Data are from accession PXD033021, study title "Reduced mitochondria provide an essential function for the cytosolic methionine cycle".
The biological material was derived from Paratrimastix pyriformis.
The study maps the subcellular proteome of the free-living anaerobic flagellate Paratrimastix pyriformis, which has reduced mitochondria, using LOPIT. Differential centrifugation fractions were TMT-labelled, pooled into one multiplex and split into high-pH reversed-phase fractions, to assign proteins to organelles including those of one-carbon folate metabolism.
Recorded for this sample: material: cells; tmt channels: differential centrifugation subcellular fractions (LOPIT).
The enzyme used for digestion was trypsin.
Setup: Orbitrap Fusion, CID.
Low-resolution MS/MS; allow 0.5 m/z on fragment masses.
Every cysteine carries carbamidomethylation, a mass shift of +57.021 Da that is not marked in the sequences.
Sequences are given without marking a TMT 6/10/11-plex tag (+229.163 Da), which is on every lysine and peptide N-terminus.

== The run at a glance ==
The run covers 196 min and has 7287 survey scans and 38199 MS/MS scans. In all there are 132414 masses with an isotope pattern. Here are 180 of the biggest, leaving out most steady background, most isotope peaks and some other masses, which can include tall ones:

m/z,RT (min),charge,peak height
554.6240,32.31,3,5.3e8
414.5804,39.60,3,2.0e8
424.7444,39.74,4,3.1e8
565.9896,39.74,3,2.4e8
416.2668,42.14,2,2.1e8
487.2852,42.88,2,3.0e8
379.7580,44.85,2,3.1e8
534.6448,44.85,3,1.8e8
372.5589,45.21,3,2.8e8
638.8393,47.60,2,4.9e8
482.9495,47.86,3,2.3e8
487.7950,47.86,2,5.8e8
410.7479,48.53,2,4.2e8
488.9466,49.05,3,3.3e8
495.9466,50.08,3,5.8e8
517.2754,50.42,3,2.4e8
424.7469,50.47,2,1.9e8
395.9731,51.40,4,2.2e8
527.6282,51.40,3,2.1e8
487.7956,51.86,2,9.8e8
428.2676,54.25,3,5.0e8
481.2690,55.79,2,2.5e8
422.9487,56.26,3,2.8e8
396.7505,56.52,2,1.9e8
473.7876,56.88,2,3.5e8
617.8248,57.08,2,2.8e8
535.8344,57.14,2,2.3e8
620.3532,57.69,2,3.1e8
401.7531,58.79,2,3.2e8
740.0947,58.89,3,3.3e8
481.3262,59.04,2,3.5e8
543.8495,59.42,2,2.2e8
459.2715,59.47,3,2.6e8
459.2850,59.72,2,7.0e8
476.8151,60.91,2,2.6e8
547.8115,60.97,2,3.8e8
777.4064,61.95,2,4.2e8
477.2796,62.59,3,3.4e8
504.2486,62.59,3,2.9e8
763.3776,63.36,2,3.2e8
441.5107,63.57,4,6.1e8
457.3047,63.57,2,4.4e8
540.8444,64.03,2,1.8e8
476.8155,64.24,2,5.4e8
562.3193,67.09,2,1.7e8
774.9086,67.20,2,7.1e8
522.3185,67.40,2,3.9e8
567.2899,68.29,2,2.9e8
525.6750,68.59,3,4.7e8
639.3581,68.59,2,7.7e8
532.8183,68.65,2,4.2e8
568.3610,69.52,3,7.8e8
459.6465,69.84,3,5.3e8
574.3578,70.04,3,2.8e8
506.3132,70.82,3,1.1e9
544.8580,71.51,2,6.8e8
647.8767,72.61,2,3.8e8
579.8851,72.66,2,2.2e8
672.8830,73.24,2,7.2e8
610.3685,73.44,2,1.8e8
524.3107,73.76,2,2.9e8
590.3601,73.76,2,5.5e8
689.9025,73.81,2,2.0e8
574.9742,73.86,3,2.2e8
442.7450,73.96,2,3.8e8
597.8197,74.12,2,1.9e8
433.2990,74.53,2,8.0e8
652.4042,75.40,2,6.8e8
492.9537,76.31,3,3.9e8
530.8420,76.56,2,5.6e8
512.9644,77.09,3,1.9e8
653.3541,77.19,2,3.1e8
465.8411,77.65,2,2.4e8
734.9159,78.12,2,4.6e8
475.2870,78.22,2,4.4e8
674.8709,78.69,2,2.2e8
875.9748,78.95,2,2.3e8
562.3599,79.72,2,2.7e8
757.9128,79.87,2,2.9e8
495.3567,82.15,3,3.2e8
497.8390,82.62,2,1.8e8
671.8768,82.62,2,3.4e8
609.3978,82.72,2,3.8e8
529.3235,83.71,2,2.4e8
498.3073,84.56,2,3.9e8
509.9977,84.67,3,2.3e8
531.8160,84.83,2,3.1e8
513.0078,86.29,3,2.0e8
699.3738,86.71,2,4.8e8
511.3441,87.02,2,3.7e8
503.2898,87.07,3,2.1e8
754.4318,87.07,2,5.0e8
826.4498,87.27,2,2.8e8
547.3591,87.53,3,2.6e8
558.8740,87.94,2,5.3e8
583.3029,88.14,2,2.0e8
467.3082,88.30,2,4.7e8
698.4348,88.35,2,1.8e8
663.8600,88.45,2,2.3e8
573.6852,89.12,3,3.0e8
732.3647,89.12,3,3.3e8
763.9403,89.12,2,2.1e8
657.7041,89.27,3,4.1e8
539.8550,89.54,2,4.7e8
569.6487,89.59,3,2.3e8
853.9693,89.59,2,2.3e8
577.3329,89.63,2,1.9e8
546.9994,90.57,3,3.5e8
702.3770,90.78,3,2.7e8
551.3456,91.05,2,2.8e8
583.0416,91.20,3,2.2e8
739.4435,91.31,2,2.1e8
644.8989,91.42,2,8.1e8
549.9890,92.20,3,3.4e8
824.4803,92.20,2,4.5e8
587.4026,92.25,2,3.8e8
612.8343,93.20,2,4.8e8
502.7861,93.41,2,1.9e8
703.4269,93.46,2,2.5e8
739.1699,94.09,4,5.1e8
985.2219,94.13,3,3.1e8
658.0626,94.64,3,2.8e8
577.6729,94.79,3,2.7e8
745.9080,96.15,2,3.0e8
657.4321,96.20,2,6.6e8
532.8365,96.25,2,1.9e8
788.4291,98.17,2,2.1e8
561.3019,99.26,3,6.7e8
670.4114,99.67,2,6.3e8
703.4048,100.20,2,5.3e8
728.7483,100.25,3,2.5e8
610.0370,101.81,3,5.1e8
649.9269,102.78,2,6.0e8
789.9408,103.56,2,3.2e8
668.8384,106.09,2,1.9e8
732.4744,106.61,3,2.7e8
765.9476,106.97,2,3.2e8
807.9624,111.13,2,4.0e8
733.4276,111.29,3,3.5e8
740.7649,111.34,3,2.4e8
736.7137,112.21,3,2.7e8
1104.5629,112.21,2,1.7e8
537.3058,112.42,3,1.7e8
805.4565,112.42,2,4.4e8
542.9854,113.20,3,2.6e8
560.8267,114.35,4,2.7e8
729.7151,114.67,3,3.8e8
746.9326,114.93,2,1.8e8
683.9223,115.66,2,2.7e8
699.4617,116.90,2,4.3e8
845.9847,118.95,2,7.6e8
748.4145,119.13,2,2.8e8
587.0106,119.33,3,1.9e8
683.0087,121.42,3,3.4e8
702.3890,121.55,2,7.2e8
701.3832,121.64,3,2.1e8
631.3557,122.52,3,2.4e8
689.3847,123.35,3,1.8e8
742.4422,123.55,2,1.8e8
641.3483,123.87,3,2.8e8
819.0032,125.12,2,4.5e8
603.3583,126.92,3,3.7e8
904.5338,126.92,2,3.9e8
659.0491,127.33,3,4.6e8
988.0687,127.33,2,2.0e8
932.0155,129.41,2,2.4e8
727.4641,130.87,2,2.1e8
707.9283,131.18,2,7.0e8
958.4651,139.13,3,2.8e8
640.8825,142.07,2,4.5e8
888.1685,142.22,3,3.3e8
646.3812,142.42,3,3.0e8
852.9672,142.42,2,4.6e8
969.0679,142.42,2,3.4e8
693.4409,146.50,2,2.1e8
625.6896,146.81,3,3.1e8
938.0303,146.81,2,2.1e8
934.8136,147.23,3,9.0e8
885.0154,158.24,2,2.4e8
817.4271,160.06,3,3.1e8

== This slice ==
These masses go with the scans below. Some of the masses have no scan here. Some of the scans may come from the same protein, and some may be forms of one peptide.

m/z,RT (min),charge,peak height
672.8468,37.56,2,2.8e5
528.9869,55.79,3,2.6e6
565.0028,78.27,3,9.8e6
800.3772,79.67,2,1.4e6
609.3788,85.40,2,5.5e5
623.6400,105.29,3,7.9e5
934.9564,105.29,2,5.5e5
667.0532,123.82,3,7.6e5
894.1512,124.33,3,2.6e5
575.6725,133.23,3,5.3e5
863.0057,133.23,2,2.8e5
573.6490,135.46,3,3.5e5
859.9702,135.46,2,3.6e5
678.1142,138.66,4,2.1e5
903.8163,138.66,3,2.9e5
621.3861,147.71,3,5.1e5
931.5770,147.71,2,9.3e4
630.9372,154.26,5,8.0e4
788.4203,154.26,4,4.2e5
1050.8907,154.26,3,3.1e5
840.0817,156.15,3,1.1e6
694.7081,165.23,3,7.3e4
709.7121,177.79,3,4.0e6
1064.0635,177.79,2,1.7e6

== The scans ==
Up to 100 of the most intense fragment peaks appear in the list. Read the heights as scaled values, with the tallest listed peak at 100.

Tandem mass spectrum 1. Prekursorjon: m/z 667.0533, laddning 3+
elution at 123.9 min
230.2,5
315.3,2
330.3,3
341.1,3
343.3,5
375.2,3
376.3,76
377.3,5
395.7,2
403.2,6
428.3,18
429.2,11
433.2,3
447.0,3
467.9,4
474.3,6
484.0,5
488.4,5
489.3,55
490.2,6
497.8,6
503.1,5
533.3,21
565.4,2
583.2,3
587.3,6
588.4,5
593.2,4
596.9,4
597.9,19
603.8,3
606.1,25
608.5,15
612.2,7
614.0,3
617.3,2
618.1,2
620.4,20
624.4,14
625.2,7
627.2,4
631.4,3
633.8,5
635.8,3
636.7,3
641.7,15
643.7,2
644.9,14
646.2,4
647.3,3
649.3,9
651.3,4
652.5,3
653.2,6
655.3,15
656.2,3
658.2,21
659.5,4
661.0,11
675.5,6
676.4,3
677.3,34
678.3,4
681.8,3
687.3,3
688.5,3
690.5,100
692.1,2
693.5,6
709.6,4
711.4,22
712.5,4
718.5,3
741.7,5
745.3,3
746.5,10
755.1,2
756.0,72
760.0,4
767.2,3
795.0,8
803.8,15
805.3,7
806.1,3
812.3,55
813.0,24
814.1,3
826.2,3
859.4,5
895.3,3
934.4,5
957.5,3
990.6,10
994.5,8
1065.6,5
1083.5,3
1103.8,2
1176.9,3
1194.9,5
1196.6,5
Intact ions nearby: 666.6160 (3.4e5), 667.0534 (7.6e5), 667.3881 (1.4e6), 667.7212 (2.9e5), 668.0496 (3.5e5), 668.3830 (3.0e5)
Candidate sequences:
#1 VVPVSPWAEQGMIK - high, 99%
From: Elongin-C (PAPYR_4188, A0ABQ8UKQ6)
What each peak is: {"376.3": "y(1)", "489.3": "y(2)", "620.4": "y(3)", "677.3": "y(4)", "644.9": "y(9)^2", "428.3": "b(2)", "624.4": "b(4)", "711.4": "b(5)", "1065.6": "b(8)", "533.3": "b(8)^2", "597.9": "b(9)^2", "690.5": "b(11)^2", "756.0": "b(12)^2", "812.3": "b(13)^2", "661.0": "parent-18^3", "377.3": "y(1)+i", "490.2": "y(2)+i", "678.3": "y(4)+i", "712.5": "b(5)+i"}

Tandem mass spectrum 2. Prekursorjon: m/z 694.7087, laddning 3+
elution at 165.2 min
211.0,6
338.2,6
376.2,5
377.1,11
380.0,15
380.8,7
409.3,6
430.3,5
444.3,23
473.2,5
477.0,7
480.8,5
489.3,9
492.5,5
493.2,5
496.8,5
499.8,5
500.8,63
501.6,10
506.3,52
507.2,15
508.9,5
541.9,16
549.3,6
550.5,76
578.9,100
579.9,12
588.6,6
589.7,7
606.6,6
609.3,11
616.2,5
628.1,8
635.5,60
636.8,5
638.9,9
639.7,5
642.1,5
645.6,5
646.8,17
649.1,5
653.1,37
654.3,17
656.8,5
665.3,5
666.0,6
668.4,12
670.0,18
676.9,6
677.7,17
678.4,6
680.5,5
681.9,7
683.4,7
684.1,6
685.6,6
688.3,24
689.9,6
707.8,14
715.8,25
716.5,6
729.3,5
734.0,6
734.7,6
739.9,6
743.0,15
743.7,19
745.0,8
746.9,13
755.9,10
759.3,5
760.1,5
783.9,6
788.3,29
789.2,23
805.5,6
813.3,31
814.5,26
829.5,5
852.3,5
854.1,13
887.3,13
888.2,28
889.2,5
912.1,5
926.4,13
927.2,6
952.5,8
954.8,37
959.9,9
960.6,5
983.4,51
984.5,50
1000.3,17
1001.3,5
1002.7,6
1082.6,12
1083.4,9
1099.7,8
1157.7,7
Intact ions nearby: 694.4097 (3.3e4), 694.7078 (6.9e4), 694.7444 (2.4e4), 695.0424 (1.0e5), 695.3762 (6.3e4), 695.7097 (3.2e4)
Candidate sequences:
#1 MEVVAQLVGLCFPAYR - high, 99%
From: Receptor expression-enhancing protein 5/6 (PAPYR_5862, A0ABQ8UJ66)
What each peak is: {"338.2": "y(2)", "506.3": "y(4)", "653.1": "y(5)", "813.3": "y(6)", "926.4": "y(7)", "983.4": "y(8)", "1082.6": "y(9)", "541.9": "y(9)^2", "688.3": "b(4)", "759.3": "b(5)", "887.3": "b(6)", "1000.3": "b(7)", "500.8": "b(7)^2", "1099.7": "b(8)", "550.5": "b(8)^2", "578.9": "b(9)^2", "635.5": "b(10)^2", "715.8": "b(11)^2", "954.8": "b(15)^2", "489.3": "y(4)-17", "507.2": "y(4)+i", "654.3": "y(5)+i", "927.2": "y(7)+i", "1001.3": "b(7)+i", "1083.4": "y(9)+i"}

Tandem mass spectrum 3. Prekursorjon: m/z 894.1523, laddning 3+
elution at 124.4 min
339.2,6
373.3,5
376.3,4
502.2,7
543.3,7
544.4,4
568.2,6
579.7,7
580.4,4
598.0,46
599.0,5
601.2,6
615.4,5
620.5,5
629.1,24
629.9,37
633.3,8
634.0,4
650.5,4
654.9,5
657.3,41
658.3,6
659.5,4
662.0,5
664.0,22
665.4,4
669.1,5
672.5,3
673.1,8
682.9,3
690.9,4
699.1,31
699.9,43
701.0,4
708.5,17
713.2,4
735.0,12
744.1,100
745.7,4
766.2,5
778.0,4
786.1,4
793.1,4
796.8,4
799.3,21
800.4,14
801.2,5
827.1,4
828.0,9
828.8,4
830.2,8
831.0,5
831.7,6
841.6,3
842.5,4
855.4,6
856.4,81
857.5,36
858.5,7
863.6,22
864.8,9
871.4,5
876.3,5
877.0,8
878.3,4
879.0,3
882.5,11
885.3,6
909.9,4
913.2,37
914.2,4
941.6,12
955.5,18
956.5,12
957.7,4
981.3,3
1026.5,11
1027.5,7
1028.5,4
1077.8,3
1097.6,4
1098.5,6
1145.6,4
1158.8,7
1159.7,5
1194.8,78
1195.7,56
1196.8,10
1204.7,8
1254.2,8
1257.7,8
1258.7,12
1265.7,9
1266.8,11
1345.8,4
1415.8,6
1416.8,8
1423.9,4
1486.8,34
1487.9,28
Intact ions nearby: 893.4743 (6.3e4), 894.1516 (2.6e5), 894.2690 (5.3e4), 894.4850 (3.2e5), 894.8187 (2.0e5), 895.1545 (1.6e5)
Candidate sequences:
#1 VTLNPSSDDVSAAPAAVGPESLVVR - high, 99%
From: Uncharacterized protein (PAPYR_9106, A0ABQ8U998)
What each peak is: {"373.3": "y(3)", "799.3": "y(7)", "856.4": "y(8)", "955.5": "y(9)", "1026.5": "y(10)", "1097.6": "y(11)", "1194.8": "y(12)", "598.0": "y(12)^2", "1265.7": "y(13)", "633.3": "y(13)^2", "669.1": "y(14)^2", "877.0": "y(18)^2", "543.3": "b(3)", "657.3": "b(4)", "841.6": "b(6)", "1257.7": "b(10)", "1415.8": "b(12)", "708.5": "b(12)^2", "1486.8": "b(13)", "744.1": "b(13)^2", "828.0": "b(15)^2", "863.6": "b(16)^2", "913.2": "b(17)^2", "941.6": "b(18)^2", "735.0": "b(13)-18^2", "658.3": "b(4)+i", "800.4": "y(7)+i", "857.5": "y(8)+i", "956.5": "y(9)+i", "1027.5": "y(10)+i", "1195.7": "y(12)+i", "1487.9": "b(13)+i"}

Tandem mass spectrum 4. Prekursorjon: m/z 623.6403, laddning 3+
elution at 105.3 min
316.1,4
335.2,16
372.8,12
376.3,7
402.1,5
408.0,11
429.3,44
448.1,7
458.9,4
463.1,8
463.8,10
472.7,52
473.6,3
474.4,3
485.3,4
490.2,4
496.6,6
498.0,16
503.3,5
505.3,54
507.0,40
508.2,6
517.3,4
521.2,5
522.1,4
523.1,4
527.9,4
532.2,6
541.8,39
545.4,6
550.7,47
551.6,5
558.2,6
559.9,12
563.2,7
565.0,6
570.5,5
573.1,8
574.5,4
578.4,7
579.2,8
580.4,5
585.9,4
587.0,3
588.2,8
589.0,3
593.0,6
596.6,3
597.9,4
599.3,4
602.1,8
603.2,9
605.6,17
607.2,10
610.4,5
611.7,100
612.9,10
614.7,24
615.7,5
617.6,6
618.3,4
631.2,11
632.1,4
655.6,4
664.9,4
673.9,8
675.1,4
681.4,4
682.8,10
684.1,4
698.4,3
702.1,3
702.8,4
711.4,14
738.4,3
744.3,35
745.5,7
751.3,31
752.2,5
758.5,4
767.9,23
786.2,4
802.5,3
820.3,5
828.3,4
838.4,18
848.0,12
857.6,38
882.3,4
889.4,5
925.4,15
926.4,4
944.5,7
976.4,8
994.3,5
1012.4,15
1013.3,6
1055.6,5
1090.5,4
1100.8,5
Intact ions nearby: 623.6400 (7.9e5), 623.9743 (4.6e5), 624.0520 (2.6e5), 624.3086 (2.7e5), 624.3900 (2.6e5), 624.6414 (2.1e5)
Candidate sequences:
#1 DGTQLLSSSMDGLCR - high, 99%
From: WDR5-like beta-propeller domain-containing protein (PAPYR_7783, A0ABQ8UG56)
What each peak is: {"335.2": "y(2)", "505.3": "y(4)", "751.3": "y(6)", "838.4": "y(7)", "925.4": "y(8)", "463.1": "y(8)^2", "1012.4": "y(9)", "507.0": "y(9)^2", "563.2": "y(10)^2", "503.3": "b(3)", "744.3": "b(5)", "372.8": "b(5)^2", "857.6": "b(6)", "429.3": "b(6)^2", "944.5": "b(7)", "472.7": "b(7)^2", "559.9": "b(9)^2", "682.8": "b(11)^2", "711.4": "b(12)^2", "767.9": "b(13)^2", "848.0": "b(14)^2", "550.7": "b(9)-18^2", "673.9": "b(11)-18^2", "603.2": "y(5)-17 or a(4)", "745.5": "b(5)+i", "752.2": "y(6)+i", "926.4": "y(8)+i", "1013.3": "y(9)+i"}

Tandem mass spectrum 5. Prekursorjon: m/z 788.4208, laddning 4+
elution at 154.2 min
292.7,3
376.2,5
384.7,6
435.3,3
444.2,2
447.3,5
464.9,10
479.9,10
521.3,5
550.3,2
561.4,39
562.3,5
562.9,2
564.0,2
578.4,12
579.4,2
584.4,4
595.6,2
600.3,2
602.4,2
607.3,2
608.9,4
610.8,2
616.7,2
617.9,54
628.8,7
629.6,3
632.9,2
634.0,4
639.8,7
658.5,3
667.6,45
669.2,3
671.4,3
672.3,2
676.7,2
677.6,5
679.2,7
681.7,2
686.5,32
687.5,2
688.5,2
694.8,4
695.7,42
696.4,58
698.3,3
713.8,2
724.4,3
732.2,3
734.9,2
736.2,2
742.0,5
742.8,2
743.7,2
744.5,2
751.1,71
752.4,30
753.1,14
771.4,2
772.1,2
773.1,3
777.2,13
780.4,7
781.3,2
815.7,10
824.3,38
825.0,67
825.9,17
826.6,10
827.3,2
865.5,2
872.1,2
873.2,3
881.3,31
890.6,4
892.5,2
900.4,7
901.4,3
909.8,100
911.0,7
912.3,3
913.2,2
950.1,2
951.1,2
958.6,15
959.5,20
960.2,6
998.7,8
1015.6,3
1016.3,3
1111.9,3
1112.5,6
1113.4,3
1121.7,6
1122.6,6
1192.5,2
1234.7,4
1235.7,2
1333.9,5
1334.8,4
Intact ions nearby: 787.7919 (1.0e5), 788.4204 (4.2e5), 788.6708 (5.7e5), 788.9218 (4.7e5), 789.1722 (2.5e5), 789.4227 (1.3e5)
Candidate sequences:
#1 LQEASEAYLVGLFEDTNLCAIHAK - high, 99%
From: Histone H3 (PAPYR_2629, A0ABQ8URU0)
What each peak is: {"376.2": "y(1)", "447.3": "y(2)", "584.4": "y(3)", "464.9": "y(6)^2", "578.4": "y(8)^2", "686.5": "y(10)^2", "751.1": "y(11)^2", "824.3": "y(12)^2", "881.3": "y(13)^2", "909.8": "y(14)^2", "959.5": "y(15)^2", "1015.6": "y(16)^2", "600.3": "b(3)", "671.4": "b(4)", "958.6": "b(7)", "479.9": "b(7)^2", "1121.7": "b(8)", "561.4": "b(8)^2", "1234.7": "b(9)", "617.9": "b(9)^2", "667.6": "b(10)^2", "752.4": "b(12)^2", "815.7": "y(12)-18^2", "1235.7": "b(9)+i"}

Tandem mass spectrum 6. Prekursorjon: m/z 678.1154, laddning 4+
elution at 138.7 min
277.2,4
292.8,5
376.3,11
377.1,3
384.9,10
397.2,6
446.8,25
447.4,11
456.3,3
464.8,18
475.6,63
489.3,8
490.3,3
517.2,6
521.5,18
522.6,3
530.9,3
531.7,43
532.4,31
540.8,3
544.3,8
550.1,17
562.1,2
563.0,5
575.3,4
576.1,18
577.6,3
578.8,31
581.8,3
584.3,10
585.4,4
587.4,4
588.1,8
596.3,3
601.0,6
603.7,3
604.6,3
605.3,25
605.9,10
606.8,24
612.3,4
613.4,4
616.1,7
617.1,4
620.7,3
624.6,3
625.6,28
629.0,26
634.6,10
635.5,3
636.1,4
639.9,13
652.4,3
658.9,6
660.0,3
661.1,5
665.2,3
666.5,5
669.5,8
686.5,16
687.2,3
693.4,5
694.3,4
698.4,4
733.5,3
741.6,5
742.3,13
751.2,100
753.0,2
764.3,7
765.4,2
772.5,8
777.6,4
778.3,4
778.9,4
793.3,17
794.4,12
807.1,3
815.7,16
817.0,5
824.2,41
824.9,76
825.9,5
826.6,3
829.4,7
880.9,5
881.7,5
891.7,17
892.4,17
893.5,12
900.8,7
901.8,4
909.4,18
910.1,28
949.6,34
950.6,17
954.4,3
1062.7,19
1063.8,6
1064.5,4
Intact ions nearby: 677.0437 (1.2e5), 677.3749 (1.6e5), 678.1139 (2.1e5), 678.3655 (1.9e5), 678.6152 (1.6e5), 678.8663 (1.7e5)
Relative to scan 5, this peptide measures about 441.22 Da lighter. The peaks in common include that scan's y(1), y(2), y(3), y(6)^2, y(8)^2, y(10)^2, y(11)^2 and y(14)^2. Moved by the same mass: scan 5's b(7) to 517.2 (b(3) here), b(9) to 793.3 (b(5) here).
Candidate sequences:
#1 SEAYLVGLFEDTNLCAIHAK - high, 99%
From: Histone H3 (PAPYR_2629, A0ABQ8URU0)
What each peak is: {"376.3": "y(1)", "447.4": "y(2)", "584.3": "y(3)", "384.9": "y(5)^2", "464.8": "y(6)^2", "521.5": "y(7)^2", "578.8": "y(8)^2", "629.0": "y(9)^2", "686.5": "y(10)^2", "751.2": "y(11)^2", "824.9": "y(12)^2", "550.1": "y(12)^3", "909.4": "y(14)^2", "606.8": "y(14)^3", "639.9": "y(15)^3", "517.2": "b(3)", "793.3": "b(5)", "892.4": "b(6)", "949.6": "b(7)", "1062.7": "b(8)", "891.7": "b(14)^2", "489.3": "a(3)", "377.1": "y(1)+i", "585.4": "y(3)+i", "893.5": "b(6)+i", "950.6": "b(7)+i"}

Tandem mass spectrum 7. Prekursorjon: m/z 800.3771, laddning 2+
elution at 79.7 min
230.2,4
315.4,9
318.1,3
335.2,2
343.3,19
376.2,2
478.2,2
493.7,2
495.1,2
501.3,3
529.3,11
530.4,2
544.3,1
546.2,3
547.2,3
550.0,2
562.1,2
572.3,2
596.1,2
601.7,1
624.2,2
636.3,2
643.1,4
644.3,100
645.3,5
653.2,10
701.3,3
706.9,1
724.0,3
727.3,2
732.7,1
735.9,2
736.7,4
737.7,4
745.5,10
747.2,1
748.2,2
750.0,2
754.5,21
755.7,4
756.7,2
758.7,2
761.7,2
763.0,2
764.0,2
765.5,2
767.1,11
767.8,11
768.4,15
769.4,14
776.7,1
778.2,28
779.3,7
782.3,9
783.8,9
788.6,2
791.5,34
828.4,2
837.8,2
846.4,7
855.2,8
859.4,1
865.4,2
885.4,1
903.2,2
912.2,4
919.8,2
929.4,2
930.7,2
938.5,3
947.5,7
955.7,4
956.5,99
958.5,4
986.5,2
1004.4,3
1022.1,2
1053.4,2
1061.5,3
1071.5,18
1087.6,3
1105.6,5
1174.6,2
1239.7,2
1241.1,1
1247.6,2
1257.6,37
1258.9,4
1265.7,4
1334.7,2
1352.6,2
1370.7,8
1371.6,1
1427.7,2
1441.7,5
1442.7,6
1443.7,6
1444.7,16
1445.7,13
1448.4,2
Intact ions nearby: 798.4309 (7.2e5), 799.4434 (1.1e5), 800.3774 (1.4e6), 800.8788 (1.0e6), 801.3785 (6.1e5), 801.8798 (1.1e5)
Candidate sequences:
#1 LWDTTTGTCCR - high, 99%
From: WDR5-like beta-propeller domain-containing protein (PAPYR_7783, A0ABQ8UG56)
What each peak is: {"495.1": "y(3)", "596.1": "y(4)", "653.2": "y(5)", "754.5": "y(6)", "956.5": "y(8)", "1071.5": "y(9)", "1257.6": "y(10)", "343.3": "b(1)", "529.3": "b(2)", "644.3": "b(3)", "745.5": "b(4)", "846.4": "b(5)", "947.5": "b(6)", "1004.4": "b(7)", "1105.6": "b(8)", "1265.7": "b(9)", "478.2": "y(3)-17", "636.3": "y(5)-17", "938.5": "y(8)-18", "1053.4": "y(9)-18", "727.3": "b(4)-18", "828.4": "b(5)-18", "929.4": "b(6)-18", "1087.6": "b(8)-18", "315.4": "a(1)", "501.3": "a(2)", "791.5": "parent-18^2", "530.4": "b(2)+i", "645.3": "b(3)+i", "755.7": "y(6)+i"}

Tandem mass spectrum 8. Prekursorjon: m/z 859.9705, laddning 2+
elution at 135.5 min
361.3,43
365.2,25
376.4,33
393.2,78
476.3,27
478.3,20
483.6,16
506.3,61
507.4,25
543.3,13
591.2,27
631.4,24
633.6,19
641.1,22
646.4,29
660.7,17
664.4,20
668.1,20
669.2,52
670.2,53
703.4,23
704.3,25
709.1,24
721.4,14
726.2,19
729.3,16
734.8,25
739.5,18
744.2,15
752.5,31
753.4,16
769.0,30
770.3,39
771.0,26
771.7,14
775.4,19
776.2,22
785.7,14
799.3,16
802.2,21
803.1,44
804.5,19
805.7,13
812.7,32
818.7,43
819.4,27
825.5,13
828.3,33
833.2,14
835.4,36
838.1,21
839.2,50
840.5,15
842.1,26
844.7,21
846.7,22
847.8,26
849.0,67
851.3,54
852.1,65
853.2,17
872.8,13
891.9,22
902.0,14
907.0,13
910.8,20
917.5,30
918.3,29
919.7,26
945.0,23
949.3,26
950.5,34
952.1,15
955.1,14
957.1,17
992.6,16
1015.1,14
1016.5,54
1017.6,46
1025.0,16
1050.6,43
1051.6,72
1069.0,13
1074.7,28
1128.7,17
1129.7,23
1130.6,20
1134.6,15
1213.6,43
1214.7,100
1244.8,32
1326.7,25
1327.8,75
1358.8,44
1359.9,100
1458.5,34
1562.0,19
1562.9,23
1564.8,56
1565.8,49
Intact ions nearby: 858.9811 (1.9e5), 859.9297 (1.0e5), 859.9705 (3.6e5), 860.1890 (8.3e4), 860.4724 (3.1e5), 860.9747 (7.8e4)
Candidate sequences:
#1 YLYTFVLNDVSR - high, 99%
From: Large subunit ribosomal protein L38e (PAPYR_7711, A0ABQ8UC90)
What each peak is: {"361.3": "y(3)", "476.3": "y(4)", "703.4": "y(6)", "1050.6": "y(9)", "1213.6": "y(10)", "1326.7": "y(11)", "393.2": "b(1)", "506.3": "b(2)", "770.3": "b(4)", "917.5": "b(5)", "1016.5": "b(6)", "1129.7": "b(7)", "1358.8": "b(9)", "752.5": "b(4)-18", "365.2": "a(1)", "478.3": "a(2)", "507.4": "b(2)+i", "753.4": "b(4)-18+i", "1130.6": "b(7)+i"}

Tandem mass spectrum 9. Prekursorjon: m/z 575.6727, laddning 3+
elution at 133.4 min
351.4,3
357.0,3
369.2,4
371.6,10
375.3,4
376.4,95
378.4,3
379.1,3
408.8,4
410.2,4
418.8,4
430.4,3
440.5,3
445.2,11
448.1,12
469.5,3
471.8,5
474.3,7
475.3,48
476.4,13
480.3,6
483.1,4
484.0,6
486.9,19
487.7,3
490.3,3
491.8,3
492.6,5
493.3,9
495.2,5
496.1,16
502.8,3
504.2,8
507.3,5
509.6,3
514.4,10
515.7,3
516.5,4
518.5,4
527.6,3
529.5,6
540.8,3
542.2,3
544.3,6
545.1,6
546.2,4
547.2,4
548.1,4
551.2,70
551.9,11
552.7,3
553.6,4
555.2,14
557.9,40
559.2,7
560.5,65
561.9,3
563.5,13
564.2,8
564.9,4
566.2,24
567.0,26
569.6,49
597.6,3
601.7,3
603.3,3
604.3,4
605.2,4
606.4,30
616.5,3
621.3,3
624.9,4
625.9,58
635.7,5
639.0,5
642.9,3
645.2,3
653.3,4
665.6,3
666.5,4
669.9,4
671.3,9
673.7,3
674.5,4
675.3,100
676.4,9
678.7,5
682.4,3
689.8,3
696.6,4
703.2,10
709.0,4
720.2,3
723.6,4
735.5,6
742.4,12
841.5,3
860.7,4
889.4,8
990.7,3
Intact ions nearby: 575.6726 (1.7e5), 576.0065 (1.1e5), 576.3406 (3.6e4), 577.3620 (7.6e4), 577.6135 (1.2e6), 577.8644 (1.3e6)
Candidate sequences:
#1 IASVAAFTEMVK - high, 99%
From: Large subunit ribosomal protein L38e (PAPYR_7711, A0ABQ8UC90)
What each peak is: {"376.4": "y(1)", "475.3": "y(2)", "606.4": "y(3)", "563.5": "y(8)^2", "742.4": "b(6)", "371.6": "b(6)^2", "445.2": "b(7)^2", "496.1": "b(8)^2", "560.5": "b(9)^2", "625.9": "b(10)^2", "675.3": "b(11)^2", "486.9": "b(8)-18^2", "551.2": "b(9)-18^2", "569.6": "parent-18^3", "476.4": "y(2)+i"}

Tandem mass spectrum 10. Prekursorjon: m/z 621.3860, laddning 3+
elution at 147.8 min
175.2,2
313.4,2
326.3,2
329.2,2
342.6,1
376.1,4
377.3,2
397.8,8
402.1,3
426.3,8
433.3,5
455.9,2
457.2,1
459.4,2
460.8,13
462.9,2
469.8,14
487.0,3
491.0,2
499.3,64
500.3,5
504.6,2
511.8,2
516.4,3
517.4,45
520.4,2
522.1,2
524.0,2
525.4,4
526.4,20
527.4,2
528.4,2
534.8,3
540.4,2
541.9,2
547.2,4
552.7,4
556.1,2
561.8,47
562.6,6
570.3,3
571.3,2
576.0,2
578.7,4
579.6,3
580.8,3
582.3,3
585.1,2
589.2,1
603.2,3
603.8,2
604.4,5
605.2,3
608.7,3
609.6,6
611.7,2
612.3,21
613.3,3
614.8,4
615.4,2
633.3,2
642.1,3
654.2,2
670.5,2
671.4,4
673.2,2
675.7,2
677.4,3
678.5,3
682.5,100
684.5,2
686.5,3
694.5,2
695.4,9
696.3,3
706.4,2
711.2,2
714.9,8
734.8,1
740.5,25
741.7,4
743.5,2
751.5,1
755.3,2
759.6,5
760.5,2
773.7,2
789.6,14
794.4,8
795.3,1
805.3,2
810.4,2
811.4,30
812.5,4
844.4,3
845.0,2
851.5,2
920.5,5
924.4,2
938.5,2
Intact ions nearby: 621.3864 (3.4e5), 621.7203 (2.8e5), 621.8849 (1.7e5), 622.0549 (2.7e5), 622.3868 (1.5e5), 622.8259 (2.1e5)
Candidate sequences:
#1 LAPAIVGSLAQLPNLR - high, 99%
From: Uncharacterized protein (PAPYR_9106, A0ABQ8U998)
What each peak is: {"499.3": "y(4)", "612.3": "y(5)", "740.5": "y(6)", "811.4": "y(7)", "534.8": "y(10)^2", "582.3": "b(4)", "695.4": "b(5)", "426.3": "b(7)^2", "469.8": "b(8)^2", "561.8": "b(10)^2", "682.5": "b(12)^2", "677.4": "b(5)-18", "460.8": "b(8)-18^2", "517.4": "b(9)-18^2", "500.3": "y(4)+i", "613.3": "y(5)+i", "696.3": "b(5)+i", "741.7": "y(6)+i", "812.5": "y(7)+i"}

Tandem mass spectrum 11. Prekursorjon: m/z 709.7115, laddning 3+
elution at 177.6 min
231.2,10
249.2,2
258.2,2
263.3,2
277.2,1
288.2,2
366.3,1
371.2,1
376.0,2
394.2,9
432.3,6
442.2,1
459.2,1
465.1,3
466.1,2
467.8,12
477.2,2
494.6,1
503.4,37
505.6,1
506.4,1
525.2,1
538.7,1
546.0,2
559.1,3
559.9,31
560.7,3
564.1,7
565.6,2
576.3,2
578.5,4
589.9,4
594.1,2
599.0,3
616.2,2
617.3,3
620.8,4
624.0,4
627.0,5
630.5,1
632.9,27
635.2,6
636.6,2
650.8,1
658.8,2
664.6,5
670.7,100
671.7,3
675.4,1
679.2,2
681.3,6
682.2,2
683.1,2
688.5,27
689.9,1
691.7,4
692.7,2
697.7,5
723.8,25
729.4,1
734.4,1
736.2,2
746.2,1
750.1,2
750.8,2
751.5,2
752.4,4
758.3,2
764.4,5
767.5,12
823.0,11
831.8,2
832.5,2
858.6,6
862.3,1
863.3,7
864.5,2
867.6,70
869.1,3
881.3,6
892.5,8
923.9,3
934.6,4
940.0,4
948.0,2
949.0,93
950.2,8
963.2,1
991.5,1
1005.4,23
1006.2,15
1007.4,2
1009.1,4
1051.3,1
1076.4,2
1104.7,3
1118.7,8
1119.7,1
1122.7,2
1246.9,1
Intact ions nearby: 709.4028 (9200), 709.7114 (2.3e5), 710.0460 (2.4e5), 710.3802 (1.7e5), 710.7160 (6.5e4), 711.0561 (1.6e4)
Candidate sequences:
#1 FQSSAIAALQEASEAYLV - fairly high, 90%
From: Histone H3 (PAPYR_2629, A0ABQ8URU0)
What each peak is: {"231.2": "y(2)", "394.2": "y(3)", "465.1": "y(4)", "594.1": "y(5)", "681.3": "y(6)", "752.4": "y(7)", "881.3": "y(8)", "934.6": "b(7)", "467.8": "b(7)^2", "503.4": "b(8)^2", "1118.7": "b(9)", "559.9": "b(9)^2", "688.5": "b(11)^2", "723.8": "b(12)^2", "767.5": "b(13)^2", "831.8": "b(14)^2", "867.6": "b(15)^2", "949.0": "b(16)^2", "823.0": "b(14)-18^2", "1005.4": "b(8) or b(17)^2", "682.2": "y(6)+i", "1119.7": "b(9)+i"}

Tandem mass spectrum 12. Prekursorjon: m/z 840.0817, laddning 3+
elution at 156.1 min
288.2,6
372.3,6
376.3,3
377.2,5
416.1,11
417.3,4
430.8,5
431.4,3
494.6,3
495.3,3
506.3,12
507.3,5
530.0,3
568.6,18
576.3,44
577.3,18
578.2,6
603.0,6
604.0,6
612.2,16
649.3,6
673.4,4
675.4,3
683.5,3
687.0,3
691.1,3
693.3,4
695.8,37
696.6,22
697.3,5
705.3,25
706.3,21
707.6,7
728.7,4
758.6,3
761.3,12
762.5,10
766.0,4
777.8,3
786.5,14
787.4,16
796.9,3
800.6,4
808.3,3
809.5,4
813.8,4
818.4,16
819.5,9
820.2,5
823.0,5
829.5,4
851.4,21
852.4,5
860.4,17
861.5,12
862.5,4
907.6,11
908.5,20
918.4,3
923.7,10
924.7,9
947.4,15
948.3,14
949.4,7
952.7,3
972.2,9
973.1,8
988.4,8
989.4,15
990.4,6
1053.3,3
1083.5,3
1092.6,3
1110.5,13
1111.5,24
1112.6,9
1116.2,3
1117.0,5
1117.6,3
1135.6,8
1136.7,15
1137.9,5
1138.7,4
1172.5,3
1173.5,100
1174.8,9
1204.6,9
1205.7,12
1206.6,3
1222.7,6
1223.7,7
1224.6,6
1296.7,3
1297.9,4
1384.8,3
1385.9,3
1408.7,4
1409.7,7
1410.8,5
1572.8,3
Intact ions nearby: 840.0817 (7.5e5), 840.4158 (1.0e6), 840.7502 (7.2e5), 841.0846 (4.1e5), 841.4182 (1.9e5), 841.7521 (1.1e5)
Candidate sequences:
#1 FEPSAVQFSWYELECQLR - high, 99%
From: Uncharacterized protein (PAPYR_9182, A0ABQ8U935)
What each peak is: {"288.2": "y(2)", "416.1": "y(3)", "576.3": "y(4)", "705.3": "y(5)", "818.4": "y(6)", "947.4": "y(7)", "1110.5": "y(8)", "1296.7": "y(9)", "766.0": "y(11)^2", "377.2": "b(1)", "506.3": "b(2)", "761.3": "b(5)", "860.4": "b(6)", "988.4": "b(7)", "1135.6": "b(8)", "1222.7": "b(9)", "612.2": "b(9)^2", "1408.7": "b(10)", "786.5": "b(11)^2", "851.4": "b(12)^2", "907.6": "b(13)^2", "972.2": "b(14)^2", "1116.2": "b(16)^2", "1117.6": "b(8)-18", "1204.6": "b(9)-18", "695.8": "b(10)-18^2", "417.3": "y(3)+i", "507.3": "b(2)+i", "577.3": "y(4)+i", "819.5": "y(6)+i"}

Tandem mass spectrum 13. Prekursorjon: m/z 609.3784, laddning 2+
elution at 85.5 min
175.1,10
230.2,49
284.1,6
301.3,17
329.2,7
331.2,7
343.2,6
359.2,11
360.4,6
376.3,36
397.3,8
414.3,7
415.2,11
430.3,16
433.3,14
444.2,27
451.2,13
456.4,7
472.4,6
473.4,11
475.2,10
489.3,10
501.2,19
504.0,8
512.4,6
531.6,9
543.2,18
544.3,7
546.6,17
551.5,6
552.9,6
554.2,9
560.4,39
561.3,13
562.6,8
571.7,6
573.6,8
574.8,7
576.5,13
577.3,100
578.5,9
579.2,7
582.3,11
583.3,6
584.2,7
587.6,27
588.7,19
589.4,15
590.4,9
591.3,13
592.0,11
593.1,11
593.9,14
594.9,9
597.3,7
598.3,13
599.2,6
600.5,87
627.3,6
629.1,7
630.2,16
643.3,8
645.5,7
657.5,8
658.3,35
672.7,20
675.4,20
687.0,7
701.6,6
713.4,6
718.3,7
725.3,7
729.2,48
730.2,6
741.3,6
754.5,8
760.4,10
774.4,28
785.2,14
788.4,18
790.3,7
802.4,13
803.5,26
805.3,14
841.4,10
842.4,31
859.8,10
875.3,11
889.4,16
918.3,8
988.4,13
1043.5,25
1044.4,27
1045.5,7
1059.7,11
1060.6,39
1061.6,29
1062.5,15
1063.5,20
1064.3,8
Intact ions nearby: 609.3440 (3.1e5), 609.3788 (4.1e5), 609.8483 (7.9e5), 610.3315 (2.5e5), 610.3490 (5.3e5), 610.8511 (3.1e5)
Candidate sequences:
#1 EAIDALK - fairly high, 90%
#2 EALDALK - very low, 5%
These differ only by I and L, which have the same mass.
From: Uncharacterized protein (PAPYR_9182, A0ABQ8U935)
What each peak is, taking the likeliest candidate: {"376.3": "y(1)", "489.3": "y(2)", "560.4": "y(3)", "675.4": "y(4)", "788.4": "y(5)", "543.2": "b(3)", "658.3": "b(4)", "842.4": "b(6)", "331.2": "a(1)", "359.2": "b(1) or y(1)-17", "430.3": "b(2) or y(6)^2", "600.5": "parent-18^2", "544.3": "b(3)+i", "561.3": "y(3)+i"}

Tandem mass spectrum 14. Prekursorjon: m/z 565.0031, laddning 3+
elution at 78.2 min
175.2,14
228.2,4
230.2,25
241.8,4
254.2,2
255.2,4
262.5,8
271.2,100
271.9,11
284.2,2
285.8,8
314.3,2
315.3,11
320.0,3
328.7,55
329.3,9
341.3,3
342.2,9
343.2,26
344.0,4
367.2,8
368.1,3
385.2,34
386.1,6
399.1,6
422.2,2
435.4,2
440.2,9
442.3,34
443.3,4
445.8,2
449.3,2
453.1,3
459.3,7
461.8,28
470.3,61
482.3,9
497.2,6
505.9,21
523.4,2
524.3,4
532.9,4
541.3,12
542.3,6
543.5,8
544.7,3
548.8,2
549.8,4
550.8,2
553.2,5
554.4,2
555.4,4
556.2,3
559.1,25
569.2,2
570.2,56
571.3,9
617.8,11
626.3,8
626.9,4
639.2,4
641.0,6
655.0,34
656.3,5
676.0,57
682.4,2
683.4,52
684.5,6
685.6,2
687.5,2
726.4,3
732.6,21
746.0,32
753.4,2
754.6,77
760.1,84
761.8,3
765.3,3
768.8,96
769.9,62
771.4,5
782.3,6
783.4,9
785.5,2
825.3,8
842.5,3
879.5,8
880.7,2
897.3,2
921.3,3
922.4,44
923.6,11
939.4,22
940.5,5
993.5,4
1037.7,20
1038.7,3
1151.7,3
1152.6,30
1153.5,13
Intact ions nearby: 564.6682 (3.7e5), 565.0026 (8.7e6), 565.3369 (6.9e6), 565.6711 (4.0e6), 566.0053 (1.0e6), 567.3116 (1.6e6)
Candidate sequences:
#1 IVQIAPGEDRPLR - high, 99%
From: Uncharacterized protein (PAPYR_9182, A0ABQ8U935)
What each peak is: {"175.2": "y(1)", "385.2": "y(3)", "541.3": "y(4)", "656.3": "y(5)", "328.7": "y(5)^2", "785.5": "y(6)", "842.5": "y(7)", "939.4": "y(8)", "470.3": "y(8)^2", "505.9": "y(9)^2", "626.3": "y(11)^2", "676.0": "y(12)^2", "343.2": "b(1)", "442.3": "b(2)", "285.8": "b(3)^2", "683.4": "b(4)", "342.2": "b(4)^2", "754.6": "b(5)", "1037.7": "b(8)", "1152.6": "b(9)", "655.0": "b(10)^2", "760.1": "b(12)^2", "367.2": "y(3)-18", "524.3": "y(4)-17", "315.3": "a(1)", "271.2": "y(4)^2 or y(2)-17", "559.1": "parent-18^3", "386.1": "y(3)+i", "443.3": "b(2)+i", "684.5": "b(4)+i", "940.5": "y(8)+i", "1038.7": "b(8)+i", "1153.5": "b(9)+i"}

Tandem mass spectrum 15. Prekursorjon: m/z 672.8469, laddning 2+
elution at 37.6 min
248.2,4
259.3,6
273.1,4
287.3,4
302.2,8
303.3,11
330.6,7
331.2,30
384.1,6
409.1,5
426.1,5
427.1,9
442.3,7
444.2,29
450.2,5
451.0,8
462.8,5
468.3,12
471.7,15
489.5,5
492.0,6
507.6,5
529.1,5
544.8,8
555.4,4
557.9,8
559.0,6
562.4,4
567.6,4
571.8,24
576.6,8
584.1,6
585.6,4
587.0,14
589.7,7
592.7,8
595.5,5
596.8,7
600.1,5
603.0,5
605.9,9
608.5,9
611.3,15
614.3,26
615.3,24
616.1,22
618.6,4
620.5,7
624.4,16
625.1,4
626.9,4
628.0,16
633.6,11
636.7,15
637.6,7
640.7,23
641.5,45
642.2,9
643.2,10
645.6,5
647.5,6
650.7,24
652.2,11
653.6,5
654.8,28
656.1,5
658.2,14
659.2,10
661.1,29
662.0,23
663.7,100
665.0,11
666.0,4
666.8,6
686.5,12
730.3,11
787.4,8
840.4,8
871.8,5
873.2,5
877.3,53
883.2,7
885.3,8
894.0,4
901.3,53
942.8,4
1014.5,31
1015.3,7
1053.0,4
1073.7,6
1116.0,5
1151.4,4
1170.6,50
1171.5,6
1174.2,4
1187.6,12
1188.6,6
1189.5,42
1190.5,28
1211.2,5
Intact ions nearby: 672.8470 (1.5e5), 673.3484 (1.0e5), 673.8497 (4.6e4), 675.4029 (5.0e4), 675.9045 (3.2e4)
Candidate sequences:
#1 THFATNPGDR - high, 99%
From: Uncharacterized protein (PAPYR_9527, A0ABQ8U845)
What each peak is: {"444.2": "y(4)", "730.3": "y(7)", "877.3": "y(8)", "1014.5": "y(9)", "331.2": "b(1)", "468.3": "b(2)", "615.3": "b(3)", "686.5": "b(4)", "787.4": "b(5)", "901.3": "b(6)", "1170.6": "b(9)", "273.1": "y(2)-17", "426.1": "y(4)-18", "427.1": "y(4)-17", "450.2": "b(2)-18", "303.3": "a(1)", "663.7": "parent-18^2", "1171.5": "b(9)+i"}

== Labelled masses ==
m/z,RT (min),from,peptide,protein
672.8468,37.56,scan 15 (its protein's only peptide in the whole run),THFATNPGDR,Uncharacterized protein (A0ABQ8U845) (rests on one peptide)
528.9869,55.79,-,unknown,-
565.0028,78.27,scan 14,IVQIAPGEDRPLR,Uncharacterized protein (A0ABQ8U935)
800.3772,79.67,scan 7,LWDTTTGTCCR,WDR5-like beta-propeller domain-containing protein (A0ABQ8UG56)
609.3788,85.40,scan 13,EAIDALK,Uncharacterized protein (A0ABQ8U935)
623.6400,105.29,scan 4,DGTQLLSSSMDGLCR,WDR5-like beta-propeller domain-containing protein (A0ABQ8UG56)
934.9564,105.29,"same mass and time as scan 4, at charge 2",DGTQLLSSSMDGLCR,WDR5-like beta-propeller domain-containing protein (A0ABQ8UG56)
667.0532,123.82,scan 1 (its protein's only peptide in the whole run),VVPVSPWAEQGMIK,Elongin-C (A0ABQ8UKQ6) (rests on one peptide)
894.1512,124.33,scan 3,VTLNPSSDDVSAAPAAVGPESLVVR,Uncharacterized protein (A0ABQ8U998)
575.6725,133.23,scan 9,IASVAAFTEMVK,Large subunit ribosomal protein L38e (A0ABQ8UC90)
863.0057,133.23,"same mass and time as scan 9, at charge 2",IASVAAFTEMVK,Large subunit ribosomal protein L38e (A0ABQ8UC90)
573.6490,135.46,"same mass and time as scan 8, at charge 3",YLYTFVLNDVSR,Large subunit ribosomal protein L38e (A0ABQ8UC90)
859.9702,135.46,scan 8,YLYTFVLNDVSR,Large subunit ribosomal protein L38e (A0ABQ8UC90)
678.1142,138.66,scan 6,SEAYLVGLFEDTNLCAIHAK,Histone H3 (A0ABQ8URU0)
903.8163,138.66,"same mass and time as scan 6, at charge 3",SEAYLVGLFEDTNLCAIHAK,Histone H3 (A0ABQ8URU0)
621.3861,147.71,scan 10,LAPAIVGSLAQLPNLR,Uncharacterized protein (A0ABQ8U998)
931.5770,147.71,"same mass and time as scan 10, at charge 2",LAPAIVGSLAQLPNLR,Uncharacterized protein (A0ABQ8U998)
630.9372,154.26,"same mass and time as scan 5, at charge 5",LQEASEAYLVGLFEDTNLCAIHAK,Histone H3 (A0ABQ8URU0)
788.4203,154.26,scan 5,LQEASEAYLVGLFEDTNLCAIHAK,Histone H3 (A0ABQ8URU0)
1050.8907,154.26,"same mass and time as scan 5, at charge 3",LQEASEAYLVGLFEDTNLCAIHAK,Histone H3 (A0ABQ8URU0)
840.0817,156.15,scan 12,FEPSAVQFSWYELECQLR,Uncharacterized protein (A0ABQ8U935)
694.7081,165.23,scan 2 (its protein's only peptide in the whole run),MEVVAQLVGLCFPAYR,Receptor expression-enhancing protein 5/6 (A0ABQ8UJ66) (rests on one peptide)
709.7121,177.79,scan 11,FQSSAIAALQEASEAYLV,Histone H3 (A0ABQ8URU0)
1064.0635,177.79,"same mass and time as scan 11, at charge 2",FQSSAIAALQEASEAYLV,Histone H3 (A0ABQ8URU0)

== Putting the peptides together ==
- Scans 3 and 10: 2 peptides of Uncharacterized protein (PAPYR_9106, A0ABQ8U998). These scans cover residues 103-127 and 426-441 of its 872 residues.
- Scans 4 and 7: 2 peptides of WDR5-like beta-propeller domain-containing protein (PAPYR_7783, A0ABQ8UG56). These scans cover residues 122-132 and 149-163 of its 612 residues.
- Scans 5, 6 and 11: 3 peptides of Histone H3 (PAPYR_2629, A0ABQ8URU0). These scans cover residues 116-147 of its 167 residues.
- Scans 8 and 9: 2 peptides of Large subunit ribosomal protein L38e (PAPYR_7711, A0ABQ8UC90). These scans cover residues 5-16 and 41-52 of its 69 residues.
- Scans 12, 13 and 14: 3 peptides of Uncharacterized protein (PAPYR_9182, A0ABQ8U935). These scans cover residues 513-530, 647-659 and 720-726 of its 747 residues.